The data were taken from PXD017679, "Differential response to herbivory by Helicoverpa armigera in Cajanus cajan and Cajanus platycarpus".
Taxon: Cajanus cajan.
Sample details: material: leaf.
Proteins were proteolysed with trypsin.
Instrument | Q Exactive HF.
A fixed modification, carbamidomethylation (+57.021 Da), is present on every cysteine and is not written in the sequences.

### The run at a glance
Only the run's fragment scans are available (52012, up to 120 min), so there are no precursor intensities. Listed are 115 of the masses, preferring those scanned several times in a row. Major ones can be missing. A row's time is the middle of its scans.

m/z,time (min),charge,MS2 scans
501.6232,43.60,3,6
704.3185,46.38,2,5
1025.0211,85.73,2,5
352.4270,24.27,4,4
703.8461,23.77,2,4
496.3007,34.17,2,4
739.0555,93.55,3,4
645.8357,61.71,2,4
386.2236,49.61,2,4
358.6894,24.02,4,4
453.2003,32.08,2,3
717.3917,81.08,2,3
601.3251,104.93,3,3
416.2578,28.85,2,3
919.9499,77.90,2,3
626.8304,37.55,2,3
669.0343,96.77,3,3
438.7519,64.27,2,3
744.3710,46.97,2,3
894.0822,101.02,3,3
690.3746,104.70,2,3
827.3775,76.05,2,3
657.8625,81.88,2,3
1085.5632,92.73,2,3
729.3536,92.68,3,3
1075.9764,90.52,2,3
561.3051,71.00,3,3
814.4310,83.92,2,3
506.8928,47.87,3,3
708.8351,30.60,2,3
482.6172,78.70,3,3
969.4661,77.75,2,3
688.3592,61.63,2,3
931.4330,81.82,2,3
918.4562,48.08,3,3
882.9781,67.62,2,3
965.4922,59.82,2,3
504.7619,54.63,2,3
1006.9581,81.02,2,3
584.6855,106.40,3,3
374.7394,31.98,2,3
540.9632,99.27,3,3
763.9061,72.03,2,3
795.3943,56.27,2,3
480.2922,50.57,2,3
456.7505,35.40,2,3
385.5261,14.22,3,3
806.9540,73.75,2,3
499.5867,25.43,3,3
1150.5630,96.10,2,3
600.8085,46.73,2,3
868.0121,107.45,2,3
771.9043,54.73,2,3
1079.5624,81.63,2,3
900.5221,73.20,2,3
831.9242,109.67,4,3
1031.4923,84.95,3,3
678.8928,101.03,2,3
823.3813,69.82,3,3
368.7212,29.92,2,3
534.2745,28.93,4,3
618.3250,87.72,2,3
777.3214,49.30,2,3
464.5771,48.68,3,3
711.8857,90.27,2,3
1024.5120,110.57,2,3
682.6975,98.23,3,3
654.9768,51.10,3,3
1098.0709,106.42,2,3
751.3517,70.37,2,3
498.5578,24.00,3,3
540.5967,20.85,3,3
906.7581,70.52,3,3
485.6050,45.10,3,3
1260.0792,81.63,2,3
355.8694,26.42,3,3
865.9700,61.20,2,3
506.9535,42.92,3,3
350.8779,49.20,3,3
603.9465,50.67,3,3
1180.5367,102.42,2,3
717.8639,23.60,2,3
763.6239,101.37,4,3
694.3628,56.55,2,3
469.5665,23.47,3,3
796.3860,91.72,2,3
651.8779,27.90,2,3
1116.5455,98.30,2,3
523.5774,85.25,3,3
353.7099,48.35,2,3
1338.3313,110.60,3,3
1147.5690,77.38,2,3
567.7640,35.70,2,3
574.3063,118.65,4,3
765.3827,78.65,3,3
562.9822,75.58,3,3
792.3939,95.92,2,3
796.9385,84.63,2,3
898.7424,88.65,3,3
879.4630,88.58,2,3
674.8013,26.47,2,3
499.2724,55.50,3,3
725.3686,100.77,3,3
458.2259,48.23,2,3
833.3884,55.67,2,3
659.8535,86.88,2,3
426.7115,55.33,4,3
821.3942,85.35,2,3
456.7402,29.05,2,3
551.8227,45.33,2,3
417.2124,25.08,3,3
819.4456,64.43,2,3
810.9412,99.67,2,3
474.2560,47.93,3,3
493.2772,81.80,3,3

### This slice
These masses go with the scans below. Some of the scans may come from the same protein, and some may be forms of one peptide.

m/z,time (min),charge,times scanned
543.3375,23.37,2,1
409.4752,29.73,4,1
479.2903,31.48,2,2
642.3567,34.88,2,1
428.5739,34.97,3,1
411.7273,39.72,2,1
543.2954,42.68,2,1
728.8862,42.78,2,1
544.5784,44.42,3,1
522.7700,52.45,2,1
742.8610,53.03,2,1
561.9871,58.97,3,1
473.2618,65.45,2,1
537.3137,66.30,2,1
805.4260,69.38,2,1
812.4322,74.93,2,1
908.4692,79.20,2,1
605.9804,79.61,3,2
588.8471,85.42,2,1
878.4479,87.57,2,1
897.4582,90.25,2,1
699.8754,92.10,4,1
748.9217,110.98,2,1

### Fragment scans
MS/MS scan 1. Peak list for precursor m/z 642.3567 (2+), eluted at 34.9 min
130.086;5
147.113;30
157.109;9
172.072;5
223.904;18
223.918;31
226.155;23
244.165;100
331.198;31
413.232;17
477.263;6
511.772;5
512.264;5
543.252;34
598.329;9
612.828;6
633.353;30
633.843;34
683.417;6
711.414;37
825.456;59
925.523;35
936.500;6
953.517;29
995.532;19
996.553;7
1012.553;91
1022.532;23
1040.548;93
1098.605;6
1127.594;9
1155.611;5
Candidate: RPGSLSLNQSPK
Confidence in the match: almost certain
Annotated peaks:
| m/z | ion |
|---|---|
| 244.17 | y2 |
| 1040.55 | b10 |
| 1012.55 | a10 |
| 825.46 | b8 |
| 711.41 | b7 |
| 925.52 | a9 |
| 633.84 | parent-NH3(2+) |
| 331.20 | y3 |
| 147.11 | y1 |
| 633.35 | parent-H2O(2+) |
| 953.52 | b9 |
| 1022.53 | b10-H2O |
| 226.16 | y2-H2O |
| 413.23 | b8(2+) |
| 598.33 | b6 |
| 477.26 | b9(2+) |
| 683.42 | a7 |
| 512.26 | b10-NH3(2+) |
| 511.77 | b10-H2O(2+) |
| 130.09 | y1-NH3 |

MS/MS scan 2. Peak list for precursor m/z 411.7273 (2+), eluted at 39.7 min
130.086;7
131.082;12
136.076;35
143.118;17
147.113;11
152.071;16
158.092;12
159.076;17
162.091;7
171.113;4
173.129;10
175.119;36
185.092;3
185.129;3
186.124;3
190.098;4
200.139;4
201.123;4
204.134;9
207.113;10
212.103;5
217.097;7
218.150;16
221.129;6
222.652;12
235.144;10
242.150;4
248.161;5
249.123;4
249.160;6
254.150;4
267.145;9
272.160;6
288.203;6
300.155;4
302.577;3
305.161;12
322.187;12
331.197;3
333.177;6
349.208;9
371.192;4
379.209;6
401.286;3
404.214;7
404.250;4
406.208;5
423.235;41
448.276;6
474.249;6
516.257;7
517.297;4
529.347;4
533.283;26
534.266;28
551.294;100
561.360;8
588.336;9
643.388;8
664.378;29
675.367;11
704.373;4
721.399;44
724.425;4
Candidate: TGIQTFR
Confidence in the match: almost certain
Annotated peaks:
| m/z | ion |
|---|---|
| 551.29 | y4 |
| 721.40 | y6 |
| 423.24 | y3 |
| 175.12 | y1 |
| 664.38 | y5 |
| 534.27 | y4-NH3 |
| 533.28 | y4-H2O |
| 143.12 | internal GI-CO |
| 159.08 | b2 |
| 322.19 | y2 |
| 131.08 | a2 |
| 305.16 | y2-NH3 |
| 158.09 | y1-NH3 |
| 267.15 | y4-H2O(2+) |
| 272.16 | b3 |
| 221.13 | internal TF-CO |
| 406.21 | y3-NH3 |
| 254.15 | b3-H2O |
| 242.15 | internal IQ |
| 249.12 | internal TF |
| 171.11 | internal GI |
| 704.37 | y6-NH3 |
Probably co-isolated: VYIVTTK (2+, m/z 412.25): y1 147.11, y2 248.16, y3 349.21, y4 448.28, y5 561.36, y6 724.43

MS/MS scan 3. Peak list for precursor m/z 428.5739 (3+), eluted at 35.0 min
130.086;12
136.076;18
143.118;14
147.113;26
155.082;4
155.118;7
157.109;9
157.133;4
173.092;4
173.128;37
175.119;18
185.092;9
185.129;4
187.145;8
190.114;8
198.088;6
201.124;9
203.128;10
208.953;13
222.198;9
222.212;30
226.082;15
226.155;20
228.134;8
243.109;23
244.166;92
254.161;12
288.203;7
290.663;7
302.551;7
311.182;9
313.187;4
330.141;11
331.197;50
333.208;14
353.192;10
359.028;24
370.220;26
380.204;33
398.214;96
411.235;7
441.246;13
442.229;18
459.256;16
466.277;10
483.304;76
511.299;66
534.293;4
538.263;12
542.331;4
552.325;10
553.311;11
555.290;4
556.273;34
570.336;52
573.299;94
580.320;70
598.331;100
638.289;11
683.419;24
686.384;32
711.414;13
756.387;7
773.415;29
The same neutral mass as scan 1, in a different charge state and at about the same time. Shared peaks include that scan's b6, b7, y1, y2 and y3.
Candidate: RPGSLSLNQSPK
Confidence in the match: almost certain
Annotated peaks:
| m/z | ion |
|---|---|
| 598.33 | b6 |
| 398.21 | b4 |
| 573.30 | y5 |
| 244.17 | y2 |
| 483.30 | a5 |
| 580.32 | b6-H2O |
| 511.30 | b5 |
| 570.34 | a6 |
| 331.20 | y3 |
| 173.13 | internal SL-CO |
| 556.27 | y5-NH3 |
| 380.20 | b4-H2O |
| 686.38 | y6 |
| 773.42 | y7 |
| 147.11 | y1 |
| 370.22 | a4 |
| 683.42 | a7 |
| 243.11 | internal NQ |
| 226.16 | y2-H2O |
| 442.23 | y4-NH3 |
| 459.26 | y4 |
| 711.41 | b7 |
| 441.25 | y4-H2O |
| 254.16 | b2 |
| 130.09 | y1-NH3 |
| 330.14 | internal NQS |
| 201.12 | internal SL |
| 185.09 | internal SP |
| 311.18 | b3 |
| 228.13 | internal LN |
| 756.39 | y7-NH3 |
| 290.66 | b6-H2O(2+) |
| 155.08 | internal PG |
| 313.19 | y3-H2O |
| 555.29 | y5-H2O |

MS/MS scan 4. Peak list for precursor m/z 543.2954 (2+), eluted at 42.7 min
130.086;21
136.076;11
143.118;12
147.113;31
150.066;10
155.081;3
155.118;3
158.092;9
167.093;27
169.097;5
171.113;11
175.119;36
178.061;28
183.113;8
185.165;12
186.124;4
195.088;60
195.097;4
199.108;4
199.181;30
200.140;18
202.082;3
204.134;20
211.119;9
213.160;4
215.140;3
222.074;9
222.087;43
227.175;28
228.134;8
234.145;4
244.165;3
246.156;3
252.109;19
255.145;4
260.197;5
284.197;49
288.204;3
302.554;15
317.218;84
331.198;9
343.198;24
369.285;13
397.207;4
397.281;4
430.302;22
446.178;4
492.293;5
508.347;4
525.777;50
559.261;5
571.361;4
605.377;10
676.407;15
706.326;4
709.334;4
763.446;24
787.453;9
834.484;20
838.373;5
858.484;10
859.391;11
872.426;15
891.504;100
Candidate: GHGASAIFVAR
Confidence in the match: almost certain
Annotated peaks:
| m/z | ion |
|---|---|
| 891.50 | y9 |
| 195.09 | b2 |
| 175.12 | y1 |
| 167.09 | a2 |
| 343.20 | internal ASAI |
| 763.45 | y7 |
| 834.48 | y8 |
| 252.11 | b3 |
| 676.41 | y6 |
| 605.38 | y5 |
| 158.09 | y1-NH3 |
| 492.29 | y4 |
| 246.16 | y2 |

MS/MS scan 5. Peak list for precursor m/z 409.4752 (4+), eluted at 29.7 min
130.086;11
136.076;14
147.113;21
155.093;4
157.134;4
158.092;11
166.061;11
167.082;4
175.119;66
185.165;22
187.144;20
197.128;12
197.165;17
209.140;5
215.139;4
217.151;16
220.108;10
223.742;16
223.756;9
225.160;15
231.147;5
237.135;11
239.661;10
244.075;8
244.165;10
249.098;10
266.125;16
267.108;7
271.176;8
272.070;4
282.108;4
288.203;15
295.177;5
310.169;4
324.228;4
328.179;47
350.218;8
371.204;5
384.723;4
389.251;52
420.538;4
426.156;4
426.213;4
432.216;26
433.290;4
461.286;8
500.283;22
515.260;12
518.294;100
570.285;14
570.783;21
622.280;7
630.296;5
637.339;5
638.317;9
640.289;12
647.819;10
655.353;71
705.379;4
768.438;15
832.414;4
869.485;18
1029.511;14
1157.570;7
Candidate: KLVHQCTLHETIR
Confidence in the match: almost certain
Annotated peaks:
| m/z | ion |
|---|---|
| 518.29 | y4 |
| 655.35 | y5 |
| 175.12 | y1 |
| 389.25 | y3 |
| 328.18 | y5(2+) |
| 432.22 | y10(3+) |
| 500.28 | y4-H2O |
| 570.78 | y9-NH3(2+) |
| 187.14 | internal TL-CO |
| 869.49 | y7 |
| 266.13 | internal HQ |
| 768.44 | y6 |
| 225.16 | b2-NH3 |
| 288.20 | y2 |
| 570.29 | y9-H2O(2+) |
| 1029.51 | y8 |
| 515.26 | y8(2+) |
| 197.13 | internal TL-H2O |
| 237.14 | internal VH |
| 158.09 | y1-NH3 |
| 249.10 | internal HE-H2O |
| 239.66 | b4(2+) |
| 647.82 | y10(2+) |
| 461.29 | b4-NH3 |
| 350.22 | internal LVH |
| 271.18 | y2-NH3 |
| 267.11 | internal HE |
| 1157.57 | y9 |
| 209.14 | internal VH-CO |
| 231.15 | b4-NH3(2+) |
| 295.18 | b5-NH3(2+) |
| 637.34 | y5-H2O |
| 215.14 | internal TL |
| 426.16 | internal HQC |
| 384.72 | y6(2+) |
| 324.23 | b3-NH3 |

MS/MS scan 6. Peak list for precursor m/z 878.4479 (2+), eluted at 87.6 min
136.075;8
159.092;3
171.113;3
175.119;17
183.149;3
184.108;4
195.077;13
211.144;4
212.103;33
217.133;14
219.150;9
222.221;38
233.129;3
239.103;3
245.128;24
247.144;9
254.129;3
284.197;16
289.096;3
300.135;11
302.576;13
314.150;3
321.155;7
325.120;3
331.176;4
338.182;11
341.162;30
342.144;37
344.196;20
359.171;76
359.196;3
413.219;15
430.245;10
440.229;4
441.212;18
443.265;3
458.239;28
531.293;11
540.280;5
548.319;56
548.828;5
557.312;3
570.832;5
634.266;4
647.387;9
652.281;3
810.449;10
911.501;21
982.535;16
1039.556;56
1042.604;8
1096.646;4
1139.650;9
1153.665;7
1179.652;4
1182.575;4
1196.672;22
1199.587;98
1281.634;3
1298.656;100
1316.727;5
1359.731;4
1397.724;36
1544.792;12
Candidate: NPFVVCGATYVPIYR
Confidence in the match: almost certain
Annotated peaks:
| m/z | ion |
|---|---|
| 1298.66 | y11 |
| 1199.59 | y10 |
| 359.17 | b3 |
| 548.32 | y4 |
| 1039.56 | y9 |
| 342.14 | b3-NH3 |
| 1397.72 | y12 |
| 212.10 | b2 |
| 341.16 | b3-H2O |
| 458.24 | b4 |
| 245.13 | internal PF |
| 911.50 | y7 |
| 344.20 | internal PFV |
| 441.21 | b4-NH3 |
| 175.12 | y1 |
| 982.54 | y8 |
| 217.13 | internal PF-CO |
| 195.08 | b2-NH3 |
| 1544.79 | y13 |
| 338.18 | y2 |
| 531.29 | y4-NH3 |
| 430.25 | a4 |
| 810.45 | y6 |
| 247.14 | internal FV |
| 219.15 | internal FV-CO |
| 647.39 | y5 |
| 136.08 | immonium Y |
| 321.16 | y2-NH3 |
| 540.28 | b5-NH3 |
| 331.18 | a3 |
| 211.14 | internal PI |
| 440.23 | b4-H2O |
| 184.11 | a2 |
| 183.15 | internal PI-CO |
| 443.27 | internal PFVV |
| 289.10 | internal CGA |
| 1281.63 | y11-NH3 |
| 557.31 | b5 |

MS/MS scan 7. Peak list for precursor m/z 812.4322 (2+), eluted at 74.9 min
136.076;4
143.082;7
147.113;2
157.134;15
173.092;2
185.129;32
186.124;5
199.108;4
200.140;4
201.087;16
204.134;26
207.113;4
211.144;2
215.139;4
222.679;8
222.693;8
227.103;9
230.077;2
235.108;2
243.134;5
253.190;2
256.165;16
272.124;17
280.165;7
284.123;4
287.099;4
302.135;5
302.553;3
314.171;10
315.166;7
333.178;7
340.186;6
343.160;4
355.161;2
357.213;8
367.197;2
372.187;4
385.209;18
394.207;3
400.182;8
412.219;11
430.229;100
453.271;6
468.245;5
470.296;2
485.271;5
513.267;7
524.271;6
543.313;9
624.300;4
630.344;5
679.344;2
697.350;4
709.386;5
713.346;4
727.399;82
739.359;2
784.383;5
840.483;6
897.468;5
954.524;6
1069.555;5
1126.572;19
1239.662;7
Candidate: LAAELGDNIPSLPEGK
Confidence in the match: almost certain
Annotated peaks:
| m/z | ion |
|---|---|
| 430.23 | y4 |
| 727.40 | y7 |
| 185.13 | b2 |
| 204.13 | y2 |
| 1126.57 | y11 |
| 385.21 | b4 |
| 272.12 | internal AAE |
| 256.17 | b3 |
| 201.09 | internal AE |
| 157.13 | a2 |
| 412.22 | y4-H2O |
| 314.17 | internal AEL |
| 543.31 | y5 |
| 227.10 | internal PE |
| 357.21 | a4 |
| 400.18 | internal LGDN |
| 143.08 | internal AA |
| 1239.66 | y12 |
| 315.17 | y3-H2O |
| 333.18 | y3 |
| 954.52 | y9 |
| 524.27 | internal PSLPE |
| 340.19 | internal LPE |
| 840.48 | y8 |
| 897.47 | b9 |
| 243.13 | internal EL |
| 630.34 | y6 |
| 784.38 | b8 |
| 186.12 | y2-H2O |
| 1069.56 | y10 |
| 709.39 | y7-H2O |
| 199.11 | internal PE-CO |
| 215.14 | internal EL-CO |
| 287.10 | internal GDN |
| 284.12 | internal PEG |
| 343.16 | internal DNI |
| 147.11 | y1 |
| 211.14 | internal IP |
| 173.09 | internal AE-CO |
| 230.08 | internal DN |
| 367.20 | b4-H2O |

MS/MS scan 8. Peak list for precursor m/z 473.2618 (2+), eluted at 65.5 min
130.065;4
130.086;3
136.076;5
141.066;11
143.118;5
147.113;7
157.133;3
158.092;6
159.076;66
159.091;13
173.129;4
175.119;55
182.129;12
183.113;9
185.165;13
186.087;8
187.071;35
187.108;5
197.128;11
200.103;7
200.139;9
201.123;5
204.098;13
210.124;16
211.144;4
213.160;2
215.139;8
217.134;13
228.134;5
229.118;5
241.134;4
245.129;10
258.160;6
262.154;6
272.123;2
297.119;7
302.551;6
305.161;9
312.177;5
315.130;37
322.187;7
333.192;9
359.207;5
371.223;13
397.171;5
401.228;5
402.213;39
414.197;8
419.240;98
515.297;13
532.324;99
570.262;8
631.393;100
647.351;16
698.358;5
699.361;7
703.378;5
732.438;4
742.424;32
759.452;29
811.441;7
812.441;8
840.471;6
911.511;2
Candidate: DAQVLPFR
Confidence in the match: almost certain
Annotated peaks:
| m/z | ion |
|---|---|
| 631.39 | y5 |
| 532.32 | y4 |
| 419.24 | y3 |
| 159.08 | a2 |
| 175.12 | y1 |
| 402.21 | y3-NH3 |
| 315.13 | b3 |
| 187.07 | b2 |
| 742.42 | y6-NH3 |
| 759.45 | y6 |
| 217.13 | internal PF-CO |
| 515.30 | y4-NH3 |
| 185.17 | internal VL-CO |
| 245.13 | internal PF |
| 305.16 | y2-NH3 |
| 200.14 | internal QV-CO |
| 414.20 | b4 |
| 297.12 | b3-H2O |
| 200.10 | internal AQ |
| 322.19 | y2 |
| 158.09 | y1-NH3 |
| 397.17 | b4-NH3 |
| 228.13 | internal QV |
| 401.23 | y3-H2O |
| 211.14 | internal LP |
| 213.16 | internal VL |

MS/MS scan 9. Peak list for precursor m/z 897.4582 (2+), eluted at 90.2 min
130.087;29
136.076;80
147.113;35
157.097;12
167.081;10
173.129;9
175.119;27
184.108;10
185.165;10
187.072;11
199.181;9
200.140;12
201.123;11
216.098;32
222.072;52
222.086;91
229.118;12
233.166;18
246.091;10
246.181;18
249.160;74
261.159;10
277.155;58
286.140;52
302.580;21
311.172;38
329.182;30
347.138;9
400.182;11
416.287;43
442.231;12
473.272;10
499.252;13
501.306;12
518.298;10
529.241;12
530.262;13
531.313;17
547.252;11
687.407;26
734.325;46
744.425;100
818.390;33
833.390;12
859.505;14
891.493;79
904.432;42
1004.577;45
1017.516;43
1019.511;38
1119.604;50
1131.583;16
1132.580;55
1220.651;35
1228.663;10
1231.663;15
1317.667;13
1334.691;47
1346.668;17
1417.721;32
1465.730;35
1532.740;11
Candidate: LSQMNTDLFGGVDAVVK
Confidence in the match: almost certain
Annotated peaks:
| m/z | ion |
|---|---|
| 744.43 | y8 |
| 891.49 | y9 |
| 286.14 | internal VDA |
| 1119.60 | y11 |
| 1334.69 | y13 |
| 1004.58 | y10 |
| 416.29 | y4 |
| 311.17 | b3-H2O |
| 1220.65 | y12 |
| 1465.73 | y14 |
| 147.11 | y1 |
| 329.18 | b3 |
| 130.09 | y1-NH3 |
| 687.41 | y7 |
| 246.18 | y2 |
| 531.31 | y5 |
| 1317.67 | y13-NH3 |
| 201.12 | b2 |
| 173.13 | a2 |
| 347.14 | internal SQM |

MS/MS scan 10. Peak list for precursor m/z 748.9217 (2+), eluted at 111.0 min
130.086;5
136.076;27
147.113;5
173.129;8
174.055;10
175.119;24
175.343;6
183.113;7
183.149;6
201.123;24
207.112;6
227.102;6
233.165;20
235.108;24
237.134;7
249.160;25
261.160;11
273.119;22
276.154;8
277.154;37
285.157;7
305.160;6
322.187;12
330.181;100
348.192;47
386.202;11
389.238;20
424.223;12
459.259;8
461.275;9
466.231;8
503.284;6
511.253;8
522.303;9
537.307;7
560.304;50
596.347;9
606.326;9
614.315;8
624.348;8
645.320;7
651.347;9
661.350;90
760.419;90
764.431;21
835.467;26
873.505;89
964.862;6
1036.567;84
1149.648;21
Candidate: LSFLYLVTGNLEK
Confidence in the match: almost certain
Annotated peaks:
| m/z | ion |
|---|---|
| 330.18 | b3-H2O |
| 760.42 | y7 |
| 661.35 | y6 |
| 873.51 | y8 |
| 1036.57 | y9 |
| 560.30 | y5 |
| 348.19 | b3 |
| 277.15 | internal LY |
| 136.08 | immonium Y |
| 249.16 | internal LY-CO |
| 201.12 | b2 |
| 235.11 | internal SF |
| 273.12 | internal TGN |
| 1149.65 | y10 |
| 233.17 | internal FL-CO |
| 389.24 | y3 |
| 424.22 | internal FLY |
| 261.16 | internal FL |
| 386.20 | internal TGNL |
| 606.33 | b5-H2O |
| 461.28 | b4 |
| 511.25 | internal SFLY |
| 173.13 | a2 |
| 276.15 | y2 |
| 285.16 | internal GNL |
| 183.11 | b2-H2O |
| 537.31 | internal FLYL |
| 207.11 | internal SF-CO |
| 503.28 | y4 |
| 130.09 | y1-NH3 |
| 147.11 | y1 |

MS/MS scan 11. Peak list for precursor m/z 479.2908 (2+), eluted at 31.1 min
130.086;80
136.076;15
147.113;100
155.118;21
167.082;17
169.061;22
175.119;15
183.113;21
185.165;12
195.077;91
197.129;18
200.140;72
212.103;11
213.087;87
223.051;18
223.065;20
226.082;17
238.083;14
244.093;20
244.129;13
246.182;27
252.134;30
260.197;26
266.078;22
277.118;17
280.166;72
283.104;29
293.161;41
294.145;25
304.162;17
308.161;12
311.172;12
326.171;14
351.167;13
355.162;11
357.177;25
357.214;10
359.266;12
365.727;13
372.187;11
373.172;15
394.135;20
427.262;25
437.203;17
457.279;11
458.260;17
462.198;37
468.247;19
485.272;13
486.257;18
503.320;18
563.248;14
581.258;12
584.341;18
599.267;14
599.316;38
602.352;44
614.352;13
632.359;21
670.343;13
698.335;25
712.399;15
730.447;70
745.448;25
Candidate: NLKNEIVK
Confidence in the match: almost certain
Annotated peaks:
| m/z | ion |
|---|---|
| 147.11 | y1 |
| 130.09 | y1-NH3 |
| 200.14 | a2 |
| 730.45 | y6 |
| 602.35 | y5 |
| 599.32 | b5 |
| 246.18 | y2 |
| 357.18 | internal NEI |
| 584.34 | y5-H2O |
| 712.40 | b6 |
| 485.27 | internal LKNE |
| 365.73 | y6(2+) |
| 359.27 | y3 |
| 372.19 | internal KNE |
| 357.21 | y6-NH3(2+) |

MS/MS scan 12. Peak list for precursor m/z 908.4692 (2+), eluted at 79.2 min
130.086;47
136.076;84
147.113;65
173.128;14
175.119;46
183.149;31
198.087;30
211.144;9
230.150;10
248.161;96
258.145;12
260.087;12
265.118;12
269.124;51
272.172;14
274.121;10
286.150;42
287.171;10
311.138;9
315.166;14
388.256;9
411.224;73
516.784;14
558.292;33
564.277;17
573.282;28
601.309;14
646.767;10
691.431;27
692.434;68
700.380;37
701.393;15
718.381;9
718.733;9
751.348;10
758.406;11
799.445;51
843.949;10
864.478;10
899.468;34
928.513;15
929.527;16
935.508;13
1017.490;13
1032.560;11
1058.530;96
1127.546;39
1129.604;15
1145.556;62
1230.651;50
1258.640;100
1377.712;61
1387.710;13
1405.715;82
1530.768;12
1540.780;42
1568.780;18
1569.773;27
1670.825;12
Candidate: ERPAFVVSGDSLFYTK
Confidence in the match: almost certain
Annotated peaks:
| m/z | ion |
|---|---|
| 1258.64 | b12 |
| 248.16 | y2 |
| 1058.53 | b10 |
| 136.08 | immonium Y |
| 1405.72 | b13 |
| 411.22 | y3 |
| 147.11 | y1 |
| 1145.56 | b11 |
| 1377.71 | a13 |
| 799.45 | b7 |
| 269.12 | b2-NH3 |
| 1230.65 | a12 |
| 130.09 | y1-NH3 |
| 1540.78 | a14 |
| 286.15 | b2 |
| 1127.55 | b11-H2O |
| 700.38 | b6 |
| 899.47 | parent-H2O(2+) |
| 558.29 | y4 |
| 573.28 | b11(2+) |
| 1569.77 | b14+i |
| 1568.78 | b14 |
| 564.28 | b11-H2O(2+) |
| 601.31 | b5 |
| 1387.71 | b13-H2O |
| 1017.49 | y9 |
| 265.12 | internal YT |
| 260.09 | internal SGD |
| 1530.77 | y14 |
| 758.41 | y6 |
| 230.15 | y2-H2O |
| 843.95 | y15(2+) |
| 311.14 | internal FY |

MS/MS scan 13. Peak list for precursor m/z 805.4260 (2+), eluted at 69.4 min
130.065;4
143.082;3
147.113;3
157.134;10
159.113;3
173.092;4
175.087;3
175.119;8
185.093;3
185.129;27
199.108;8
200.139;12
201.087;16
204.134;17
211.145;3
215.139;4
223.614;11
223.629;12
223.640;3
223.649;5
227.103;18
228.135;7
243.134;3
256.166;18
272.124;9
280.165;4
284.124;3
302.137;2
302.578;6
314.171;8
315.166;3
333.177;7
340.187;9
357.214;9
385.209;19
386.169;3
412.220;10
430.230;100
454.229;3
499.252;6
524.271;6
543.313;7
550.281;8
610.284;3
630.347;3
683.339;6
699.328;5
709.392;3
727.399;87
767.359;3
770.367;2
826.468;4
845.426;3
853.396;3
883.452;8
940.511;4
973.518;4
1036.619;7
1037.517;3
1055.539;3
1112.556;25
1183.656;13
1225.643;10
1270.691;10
Candidate: LAAELGDNVPSLPEGK
Confidence in the match: almost certain
Annotated peaks:
| m/z | ion |
|---|---|
| 430.23 | y4 |
| 727.40 | y7 |
| 185.13 | b2 |
| 1112.56 | y11 |
| 385.21 | b4 |
| 256.17 | b3 |
| 227.10 | internal PE |
| 204.13 | y2 |
| 201.09 | internal AE |
| 1225.64 | y12 |
| 157.13 | a2 |
| 412.22 | y4-H2O |
| 272.12 | internal AAE |
| 340.19 | internal LPE |
| 357.21 | a4 |
| 883.45 | b9 |
| 314.17 | internal AEL |
| 199.11 | internal PE-CO |
| 333.18 | y3 |
| 543.31 | y5 |
| 524.27 | internal PSLPE |
| 940.51 | y9 |
| 826.47 | y8 |
| 215.14 | internal EL-CO |
| 173.09 | internal AE-CO |
| 243.13 | internal EL |
| 630.35 | y6 |
| 709.39 | y7-H2O |
| 211.15 | internal LP |
| 1055.54 | y10 |
| 143.08 | internal AA |
| 147.11 | y1 |
| 315.17 | y3-H2O |
| 767.36 | b8-NH3 |
| 284.12 | internal PEG |
| 1037.52 | y10-H2O |
| 386.17 | internal GDNV |
| 185.09 | internal PS |

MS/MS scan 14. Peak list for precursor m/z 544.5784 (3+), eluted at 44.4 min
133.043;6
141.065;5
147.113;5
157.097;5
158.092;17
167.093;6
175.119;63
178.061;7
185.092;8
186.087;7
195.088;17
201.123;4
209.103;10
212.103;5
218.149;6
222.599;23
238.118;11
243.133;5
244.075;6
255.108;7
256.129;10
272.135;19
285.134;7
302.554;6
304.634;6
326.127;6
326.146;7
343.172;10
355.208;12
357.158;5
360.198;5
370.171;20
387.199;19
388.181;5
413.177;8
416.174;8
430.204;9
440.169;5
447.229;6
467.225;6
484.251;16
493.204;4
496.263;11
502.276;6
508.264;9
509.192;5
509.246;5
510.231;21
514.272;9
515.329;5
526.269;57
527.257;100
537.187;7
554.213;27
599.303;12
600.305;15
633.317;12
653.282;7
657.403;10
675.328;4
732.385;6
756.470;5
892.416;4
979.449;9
Candidate: GHMNNVSCVMFHAK
Confidence in the match: almost certain
Annotated peaks:
| m/z | ion |
|---|---|
| 554.21 | b5 |
| 195.09 | b2 |
| 355.21 | y3 |
| 633.32 | y5 |
| 979.45 | y8 |
| 537.19 | b5-NH3 |
| 653.28 | b6 |
| 218.15 | y2 |
| 502.28 | y4 |
| 732.39 | y6 |
| 133.04 | immonium C(cam) |
| 167.09 | a2 |
| 326.13 | b3 |
| 440.17 | b4 |
| 147.11 | y1 |
| 892.42 | y7 |
| 201.12 | y2-NH3 |

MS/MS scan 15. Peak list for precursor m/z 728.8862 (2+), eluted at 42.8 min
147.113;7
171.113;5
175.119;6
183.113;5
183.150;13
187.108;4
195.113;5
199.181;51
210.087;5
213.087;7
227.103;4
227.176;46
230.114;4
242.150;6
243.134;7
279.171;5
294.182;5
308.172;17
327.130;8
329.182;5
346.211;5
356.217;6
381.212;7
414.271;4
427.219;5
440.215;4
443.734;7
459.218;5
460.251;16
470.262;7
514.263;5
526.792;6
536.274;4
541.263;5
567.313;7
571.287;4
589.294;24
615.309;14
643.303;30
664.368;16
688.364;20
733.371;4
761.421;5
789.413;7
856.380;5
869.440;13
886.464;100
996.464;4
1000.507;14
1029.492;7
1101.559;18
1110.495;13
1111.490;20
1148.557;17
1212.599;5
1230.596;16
Candidate: LLETNPTVENQAK
Confidence in the match: almost certain
Annotated peaks:
| m/z | ion |
|---|---|
| 886.46 | y8 |
| 199.18 | a2 |
| 227.18 | b2 |
| 589.29 | y5 |
| 688.36 | y6 |
| 1101.56 | y10 |
| 460.25 | y4 |
| 1230.60 | y11 |
| 1000.51 | y9 |
| 869.44 | y8-NH3 |
| 443.73 | y8(2+) |
| 147.11 | y1 |
| 789.41 | y7 |
| 243.13 | internal LE |
| 356.22 | b3 |
| 329.18 | y3-NH3 |
| 427.22 | internal PTVE |
| 541.26 | internal PTVEN |
| 346.21 | y3 |
| 571.29 | y5-H2O |

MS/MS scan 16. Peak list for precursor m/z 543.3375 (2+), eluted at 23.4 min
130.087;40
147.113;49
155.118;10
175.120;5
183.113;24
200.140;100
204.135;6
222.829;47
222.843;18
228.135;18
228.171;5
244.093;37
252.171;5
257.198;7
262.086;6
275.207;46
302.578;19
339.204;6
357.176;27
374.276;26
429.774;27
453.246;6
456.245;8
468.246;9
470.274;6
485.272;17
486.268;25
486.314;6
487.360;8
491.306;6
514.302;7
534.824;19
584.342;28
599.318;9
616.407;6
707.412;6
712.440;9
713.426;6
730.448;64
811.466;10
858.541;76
Against scan 11, this peptide measures about 128.09 Da heavier. The peaks in common include scan 11's b5 and y1. Moved by the same mass, divided by the ion's charge: that scan's y2 to 374.28 (y3 here), y3 to 487.36 (y4 here), y5 to 730.45 (y6 here), y6 to 858.54 (y7 here), y6(2+) to 429.77 (y7(2+) here).
Candidate: NLKNEIVKK
Confidence in the match: almost certain
Annotated peaks:
| m/z | ion |
|---|---|
| 200.14 | a2 |
| 858.54 | y7 |
| 730.45 | y6 |
| 147.11 | y1 |
| 275.21 | y2 |
| 130.09 | y1-NH3 |
| 244.09 | internal NE |
| 357.18 | internal NEI |
| 429.77 | y7(2+) |
| 374.28 | y3 |
| 534.82 | parent-NH3(2+) |
| 228.14 | b2 |
| 485.27 | internal LKNE |
| 811.47 | b7 |
| 712.44 | y6-H2O |
| 599.32 | b5 |
| 456.25 | internal NEIV |
| 487.36 | y4 |
| 257.20 | y2-H2O |
| 616.41 | y5 |
| 713.43 | y6-NH3 |
| 486.31 | y8(2+) |
| 453.25 | b4-NH3 |
| 339.20 | b3-NH3 |
| 470.27 | b4 |
| 228.17 | internal VK |

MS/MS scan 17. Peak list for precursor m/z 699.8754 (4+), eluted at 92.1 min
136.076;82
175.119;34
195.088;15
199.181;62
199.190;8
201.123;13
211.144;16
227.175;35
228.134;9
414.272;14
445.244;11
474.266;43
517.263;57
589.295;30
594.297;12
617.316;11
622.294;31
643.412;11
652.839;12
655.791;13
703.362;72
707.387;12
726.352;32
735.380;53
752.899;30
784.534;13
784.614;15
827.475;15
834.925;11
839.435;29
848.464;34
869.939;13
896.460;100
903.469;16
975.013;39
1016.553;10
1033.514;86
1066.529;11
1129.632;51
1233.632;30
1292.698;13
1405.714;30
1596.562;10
Candidate: ILENAGHLPLAYVTASIHGLHDVAER
Confidence in the match: almost certain
Annotated peaks:
| m/z | ion |
|---|---|
| 896.46 | y8 |
| 1033.51 | y9 |
| 136.08 | immonium Y |
| 703.36 | y13(2+) |
| 199.18 | a2 |
| 517.26 | y9(2+) |
| 735.38 | b7 |
| 1129.63 | b11 |
| 474.27 | y4 |
| 975.01 | y18(2+) |
| 227.18 | b2 |
| 175.12 | y1 |
| 848.46 | b8 |
| 726.35 | y6 |
| 1405.71 | y13 |
| 1233.63 | y11 |
| 752.90 | y14(2+) |
| 589.30 | y5 |
| 839.44 | y7 |
| 211.14 | internal LP |
| 195.09 | internal GH |
| 1292.70 | b12 |
| 869.94 | y16(2+) |
| 201.12 | internal VT |
| 707.39 | a7 |
| 652.84 | y12(2+) |
| 617.32 | y11(2+) |
| 445.24 | internal PLAY |

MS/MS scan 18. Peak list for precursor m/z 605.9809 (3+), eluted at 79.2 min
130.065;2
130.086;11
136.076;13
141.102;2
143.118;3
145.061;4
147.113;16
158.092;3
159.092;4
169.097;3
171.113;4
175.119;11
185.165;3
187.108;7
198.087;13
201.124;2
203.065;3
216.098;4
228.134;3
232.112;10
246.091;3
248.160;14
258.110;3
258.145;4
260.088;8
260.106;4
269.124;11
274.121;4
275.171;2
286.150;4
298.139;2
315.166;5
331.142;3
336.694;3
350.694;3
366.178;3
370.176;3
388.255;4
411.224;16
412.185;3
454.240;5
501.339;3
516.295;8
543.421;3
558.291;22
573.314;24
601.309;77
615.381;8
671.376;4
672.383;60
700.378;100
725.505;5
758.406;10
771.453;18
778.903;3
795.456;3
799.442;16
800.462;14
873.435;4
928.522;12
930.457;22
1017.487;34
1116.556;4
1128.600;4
Same neutral mass as scan 12, in a different charge state and at about the same time. Shared peaks include scan 12's b6, b7, y1, y2, y3, y4, y6 and y9.
Candidate: ERPAFVVSGDSLFYTK
Confidence in the match: almost certain
Annotated peaks:
| m/z | ion |
|---|---|
| 700.38 | b6 |
| 601.31 | b5 |
| 672.38 | a6 |
| 1017.49 | y9 |
| 573.31 | a5 |
| 930.46 | y8 |
| 558.29 | y4 |
| 771.45 | a7 |
| 799.44 | b7 |
| 411.22 | y3 |
| 147.11 | y1 |
| 248.16 | y2 |
| 136.08 | immonium Y |
| 269.12 | b2-NH3 |
| 130.09 | y1-NH3 |
| 758.41 | y6 |
| 260.09 | internal SGD |
| 187.11 | internal VS |
| 454.24 | b4 |
| 286.15 | b2 |
| 671.38 | y5 |
| 873.44 | y7 |
| 145.06 | internal SG |
| 1116.56 | y10 |
| 350.69 | b6(2+) |
| 412.19 | internal FYT |
| 169.10 | internal PA |
| 366.18 | b3-NH3 |
| 203.07 | internal DS |
| 201.12 | internal SL |
| 141.10 | internal PA-CO |

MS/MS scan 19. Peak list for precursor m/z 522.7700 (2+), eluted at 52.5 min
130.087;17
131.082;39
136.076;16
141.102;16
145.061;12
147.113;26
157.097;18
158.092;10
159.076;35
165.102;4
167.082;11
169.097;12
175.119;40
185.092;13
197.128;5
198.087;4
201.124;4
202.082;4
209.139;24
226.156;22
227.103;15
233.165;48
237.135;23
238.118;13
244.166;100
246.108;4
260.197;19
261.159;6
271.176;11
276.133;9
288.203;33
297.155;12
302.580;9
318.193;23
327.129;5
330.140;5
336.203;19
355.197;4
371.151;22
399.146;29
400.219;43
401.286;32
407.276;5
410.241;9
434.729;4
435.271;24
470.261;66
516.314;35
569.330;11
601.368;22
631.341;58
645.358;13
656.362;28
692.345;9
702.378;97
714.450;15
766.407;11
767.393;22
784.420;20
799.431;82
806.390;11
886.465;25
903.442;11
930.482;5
Candidate: SASPADDILR
Confidence in the match: almost certain
Annotated peaks:
| m/z | ion |
|---|---|
| 702.38 | y6 |
| 799.43 | y7 |
| 631.34 | y5 |
| 400.22 | y7(2+) |
| 175.12 | y1 |
| 131.08 | a2 |
| 516.31 | y4 |
| 159.08 | b2 |
| 288.20 | y2 |
| 401.29 | y3 |
| 886.47 | y8 |
| 271.18 | y2-NH3 |
| 158.09 | y1-NH3 |
| 434.73 | y8-H2O(2+) |
| 246.11 | b3 |

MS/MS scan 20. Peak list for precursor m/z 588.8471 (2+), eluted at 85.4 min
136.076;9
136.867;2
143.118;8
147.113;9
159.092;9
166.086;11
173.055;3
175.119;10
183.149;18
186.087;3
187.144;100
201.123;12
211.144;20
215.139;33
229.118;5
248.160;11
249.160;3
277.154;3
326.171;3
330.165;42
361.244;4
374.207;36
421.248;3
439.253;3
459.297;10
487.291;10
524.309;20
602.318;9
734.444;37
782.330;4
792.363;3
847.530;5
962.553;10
Candidate: TLDIPIYITK
Confidence in the match: almost certain
Annotated peaks:
| m/z | ion |
|---|---|
| 187.14 | a2 |
| 330.17 | b3 |
| 734.44 | y6 |
| 374.21 | internal PIY |
| 215.14 | b2 |
| 211.14 | internal IP |
| 524.31 | y4 |
| 183.15 | internal IP-CO |
| 201.12 | internal LD-CO |
| 248.16 | y2 |
| 487.29 | internal IPIY |
| 962.55 | y8 |
| 147.11 | y1 |
| 136.08 | immonium Y |
| 229.12 | internal LD |
| 847.53 | y7 |
| 361.24 | y3 |
| 249.16 | internal IY-CO |
| 326.17 | internal DIP |
| 277.15 | internal IY |
| 439.25 | internal LDIP |

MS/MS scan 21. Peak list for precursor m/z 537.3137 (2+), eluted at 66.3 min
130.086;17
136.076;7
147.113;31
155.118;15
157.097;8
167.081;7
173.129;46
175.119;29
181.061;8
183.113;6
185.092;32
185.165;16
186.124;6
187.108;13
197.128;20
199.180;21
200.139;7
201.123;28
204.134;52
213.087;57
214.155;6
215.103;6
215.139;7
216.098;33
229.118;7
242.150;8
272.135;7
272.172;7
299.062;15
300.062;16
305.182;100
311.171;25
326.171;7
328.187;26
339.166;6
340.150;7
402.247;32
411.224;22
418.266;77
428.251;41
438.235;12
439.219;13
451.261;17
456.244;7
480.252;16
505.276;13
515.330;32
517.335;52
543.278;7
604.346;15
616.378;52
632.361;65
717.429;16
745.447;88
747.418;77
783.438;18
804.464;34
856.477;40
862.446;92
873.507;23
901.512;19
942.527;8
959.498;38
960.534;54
Candidate: LSQLDEKLK
Confidence in the match: almost certain
Annotated peaks:
| m/z | ion |
|---|---|
| 745.45 | y6 |
| 632.36 | y5 |
| 960.53 | y8 |
| 517.34 | y4 |
| 173.13 | a2 |
| 428.25 | y7-H2O(2+) |
| 856.48 | y7-NH3 |
| 147.11 | y1 |
| 201.12 | b2 |
| 311.17 | b3-H2O |
| 873.51 | y7 |
| 130.09 | y1-NH3 |
| 942.53 | y8-H2O |
| 183.11 | b2-H2O |

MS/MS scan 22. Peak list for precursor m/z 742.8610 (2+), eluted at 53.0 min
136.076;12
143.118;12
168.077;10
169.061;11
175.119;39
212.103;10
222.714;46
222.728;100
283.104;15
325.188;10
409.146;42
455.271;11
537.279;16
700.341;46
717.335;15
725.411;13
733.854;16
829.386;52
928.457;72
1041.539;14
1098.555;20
Candidate: QGNSGIVEYAYQR
Confidence in the match: almost certain
Annotated peaks:
| m/z | ion |
|---|---|
| 928.46 | y7 |
| 829.39 | y6 |
| 700.34 | y5 |
| 175.12 | y1 |
| 1098.56 | y9 |
| 733.85 | parent-H2O(2+) |
| 537.28 | y4 |
| 283.10 | b3-NH3 |
| 1041.54 | y8 |
| 136.08 | immonium Y |
| 169.06 | b2-NH3 |
| 168.08 | b2-H2O |

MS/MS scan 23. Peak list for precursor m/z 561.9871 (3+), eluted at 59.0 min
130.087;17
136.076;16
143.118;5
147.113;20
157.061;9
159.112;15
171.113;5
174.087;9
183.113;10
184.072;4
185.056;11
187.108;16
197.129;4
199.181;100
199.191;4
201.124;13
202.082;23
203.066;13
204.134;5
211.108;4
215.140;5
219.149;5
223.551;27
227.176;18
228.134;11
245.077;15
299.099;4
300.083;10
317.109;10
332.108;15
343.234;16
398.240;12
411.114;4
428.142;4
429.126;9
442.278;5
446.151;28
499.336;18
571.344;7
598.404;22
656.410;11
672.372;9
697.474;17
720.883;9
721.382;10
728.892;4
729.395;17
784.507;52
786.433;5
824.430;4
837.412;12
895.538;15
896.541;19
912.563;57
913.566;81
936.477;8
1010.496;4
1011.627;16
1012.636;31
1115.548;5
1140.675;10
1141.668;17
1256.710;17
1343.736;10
Candidate: KRTIVVDATEYIFK with an M+1 precursor
Confidence in the match: more likely than not
Annotated peaks:
| m/z | ion |
|---|---|
| 598.40 | b5 |
| 147.11 | y1 |
| 499.34 | b4 |
| 697.47 | b6 |
| 130.09 | y1-NH3 |
| 136.08 | immonium Y |
| 398.24 | b7-NH3(2+) |
| 204.13 | y3(2+) |

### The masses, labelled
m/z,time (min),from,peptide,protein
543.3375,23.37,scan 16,NLKNEIVKK,Coatomer subunit alpha-2 (A0A151T0S4)
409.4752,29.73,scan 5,KLVHQCTLHETIR,Coatomer subunit alpha-2 (A0A151T0S4)
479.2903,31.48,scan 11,NLKNEIVK,Coatomer subunit alpha-2 (A0A151T0S4)
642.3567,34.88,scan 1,RPGSLSLNQSPK,Coatomer subunit alpha-2 (A0A151T0S4)
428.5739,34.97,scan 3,RPGSLSLNQSPK,Coatomer subunit alpha-2 (A0A151T0S4)
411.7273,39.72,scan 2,TGIQTFR,Coatomer subunit alpha-2 (A0A151T0S4)
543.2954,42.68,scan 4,GHGASAIFVAR,Coatomer subunit alpha-2 (A0A151T0S4)
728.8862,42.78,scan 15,LLETNPTVENQAK,a variant or close relative of Coatomer subunit alpha-2 (A0A151T0S4)
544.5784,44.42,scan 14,GHMNNVSCVMFHAK,Coatomer subunit alpha-2 (A0A151T0S4)
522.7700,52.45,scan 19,SASPADDILR,Coatomer subunit alpha-2 (A0A151T0S4)
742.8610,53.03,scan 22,QGNSGIVEYAYQR,a variant or close relative of Coatomer subunit alpha-2 (A0A151T0S4)
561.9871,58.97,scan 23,KRTIVVDATEYIFK with an M+1 precursor (uncertain),"a variant or close relative of Coatomer subunit alpha-2 (A0A151T0S4), if the peptide is right"
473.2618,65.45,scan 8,DAQVLPFR,Coatomer subunit alpha-2 (A0A151T0S4)
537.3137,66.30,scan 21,LSQLDEKLK,a variant or close relative of Coatomer subunit alpha-2 (A0A151T0S4)
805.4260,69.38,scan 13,LAAELGDNVPSLPEGK,a variant or close relative of Coatomer subunit alpha-2 (A0A151T0S4)
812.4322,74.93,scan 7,LAAELGDNIPSLPEGK,Coatomer subunit alpha-2 (A0A151T0S4)
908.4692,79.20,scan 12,ERPAFVVSGDSLFYTK,Coatomer subunit alpha-2 (A0A151T0S4)
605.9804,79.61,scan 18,ERPAFVVSGDSLFYTK,Coatomer subunit alpha-2 (A0A151T0S4)
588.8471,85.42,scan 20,TLDIPIYITK,Coatomer subunit alpha-2 (A0A151T0S4)
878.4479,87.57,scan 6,NPFVVCGATYVPIYR,a variant or close relative of Coatomer subunit alpha-2 (A0A151T0S4)
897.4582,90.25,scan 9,LSQMNTDLFGGVDAVVK,Coatomer subunit alpha-2 (A0A151T0S4)
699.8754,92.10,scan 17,ILENAGHLPLAYVTASIHGLHDVAER,a variant or close relative of Coatomer subunit alpha-2 (A0A151T0S4)
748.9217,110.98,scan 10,LSFLYLVTGNLEK,Coatomer subunit alpha-2 (A0A151T0S4)

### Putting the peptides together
- Scans 1, 2, 3, 4, 5, 6, 7, 8, 9, 10, 11, 12, 13, 14, 15, 16, 17, 18, 19, 20, 21 and 22: 20 peptides of Coatomer subunit alpha-2 (KK1_023071, A0A151T0S4) or of its close relatives. Scan 23 may belong here too.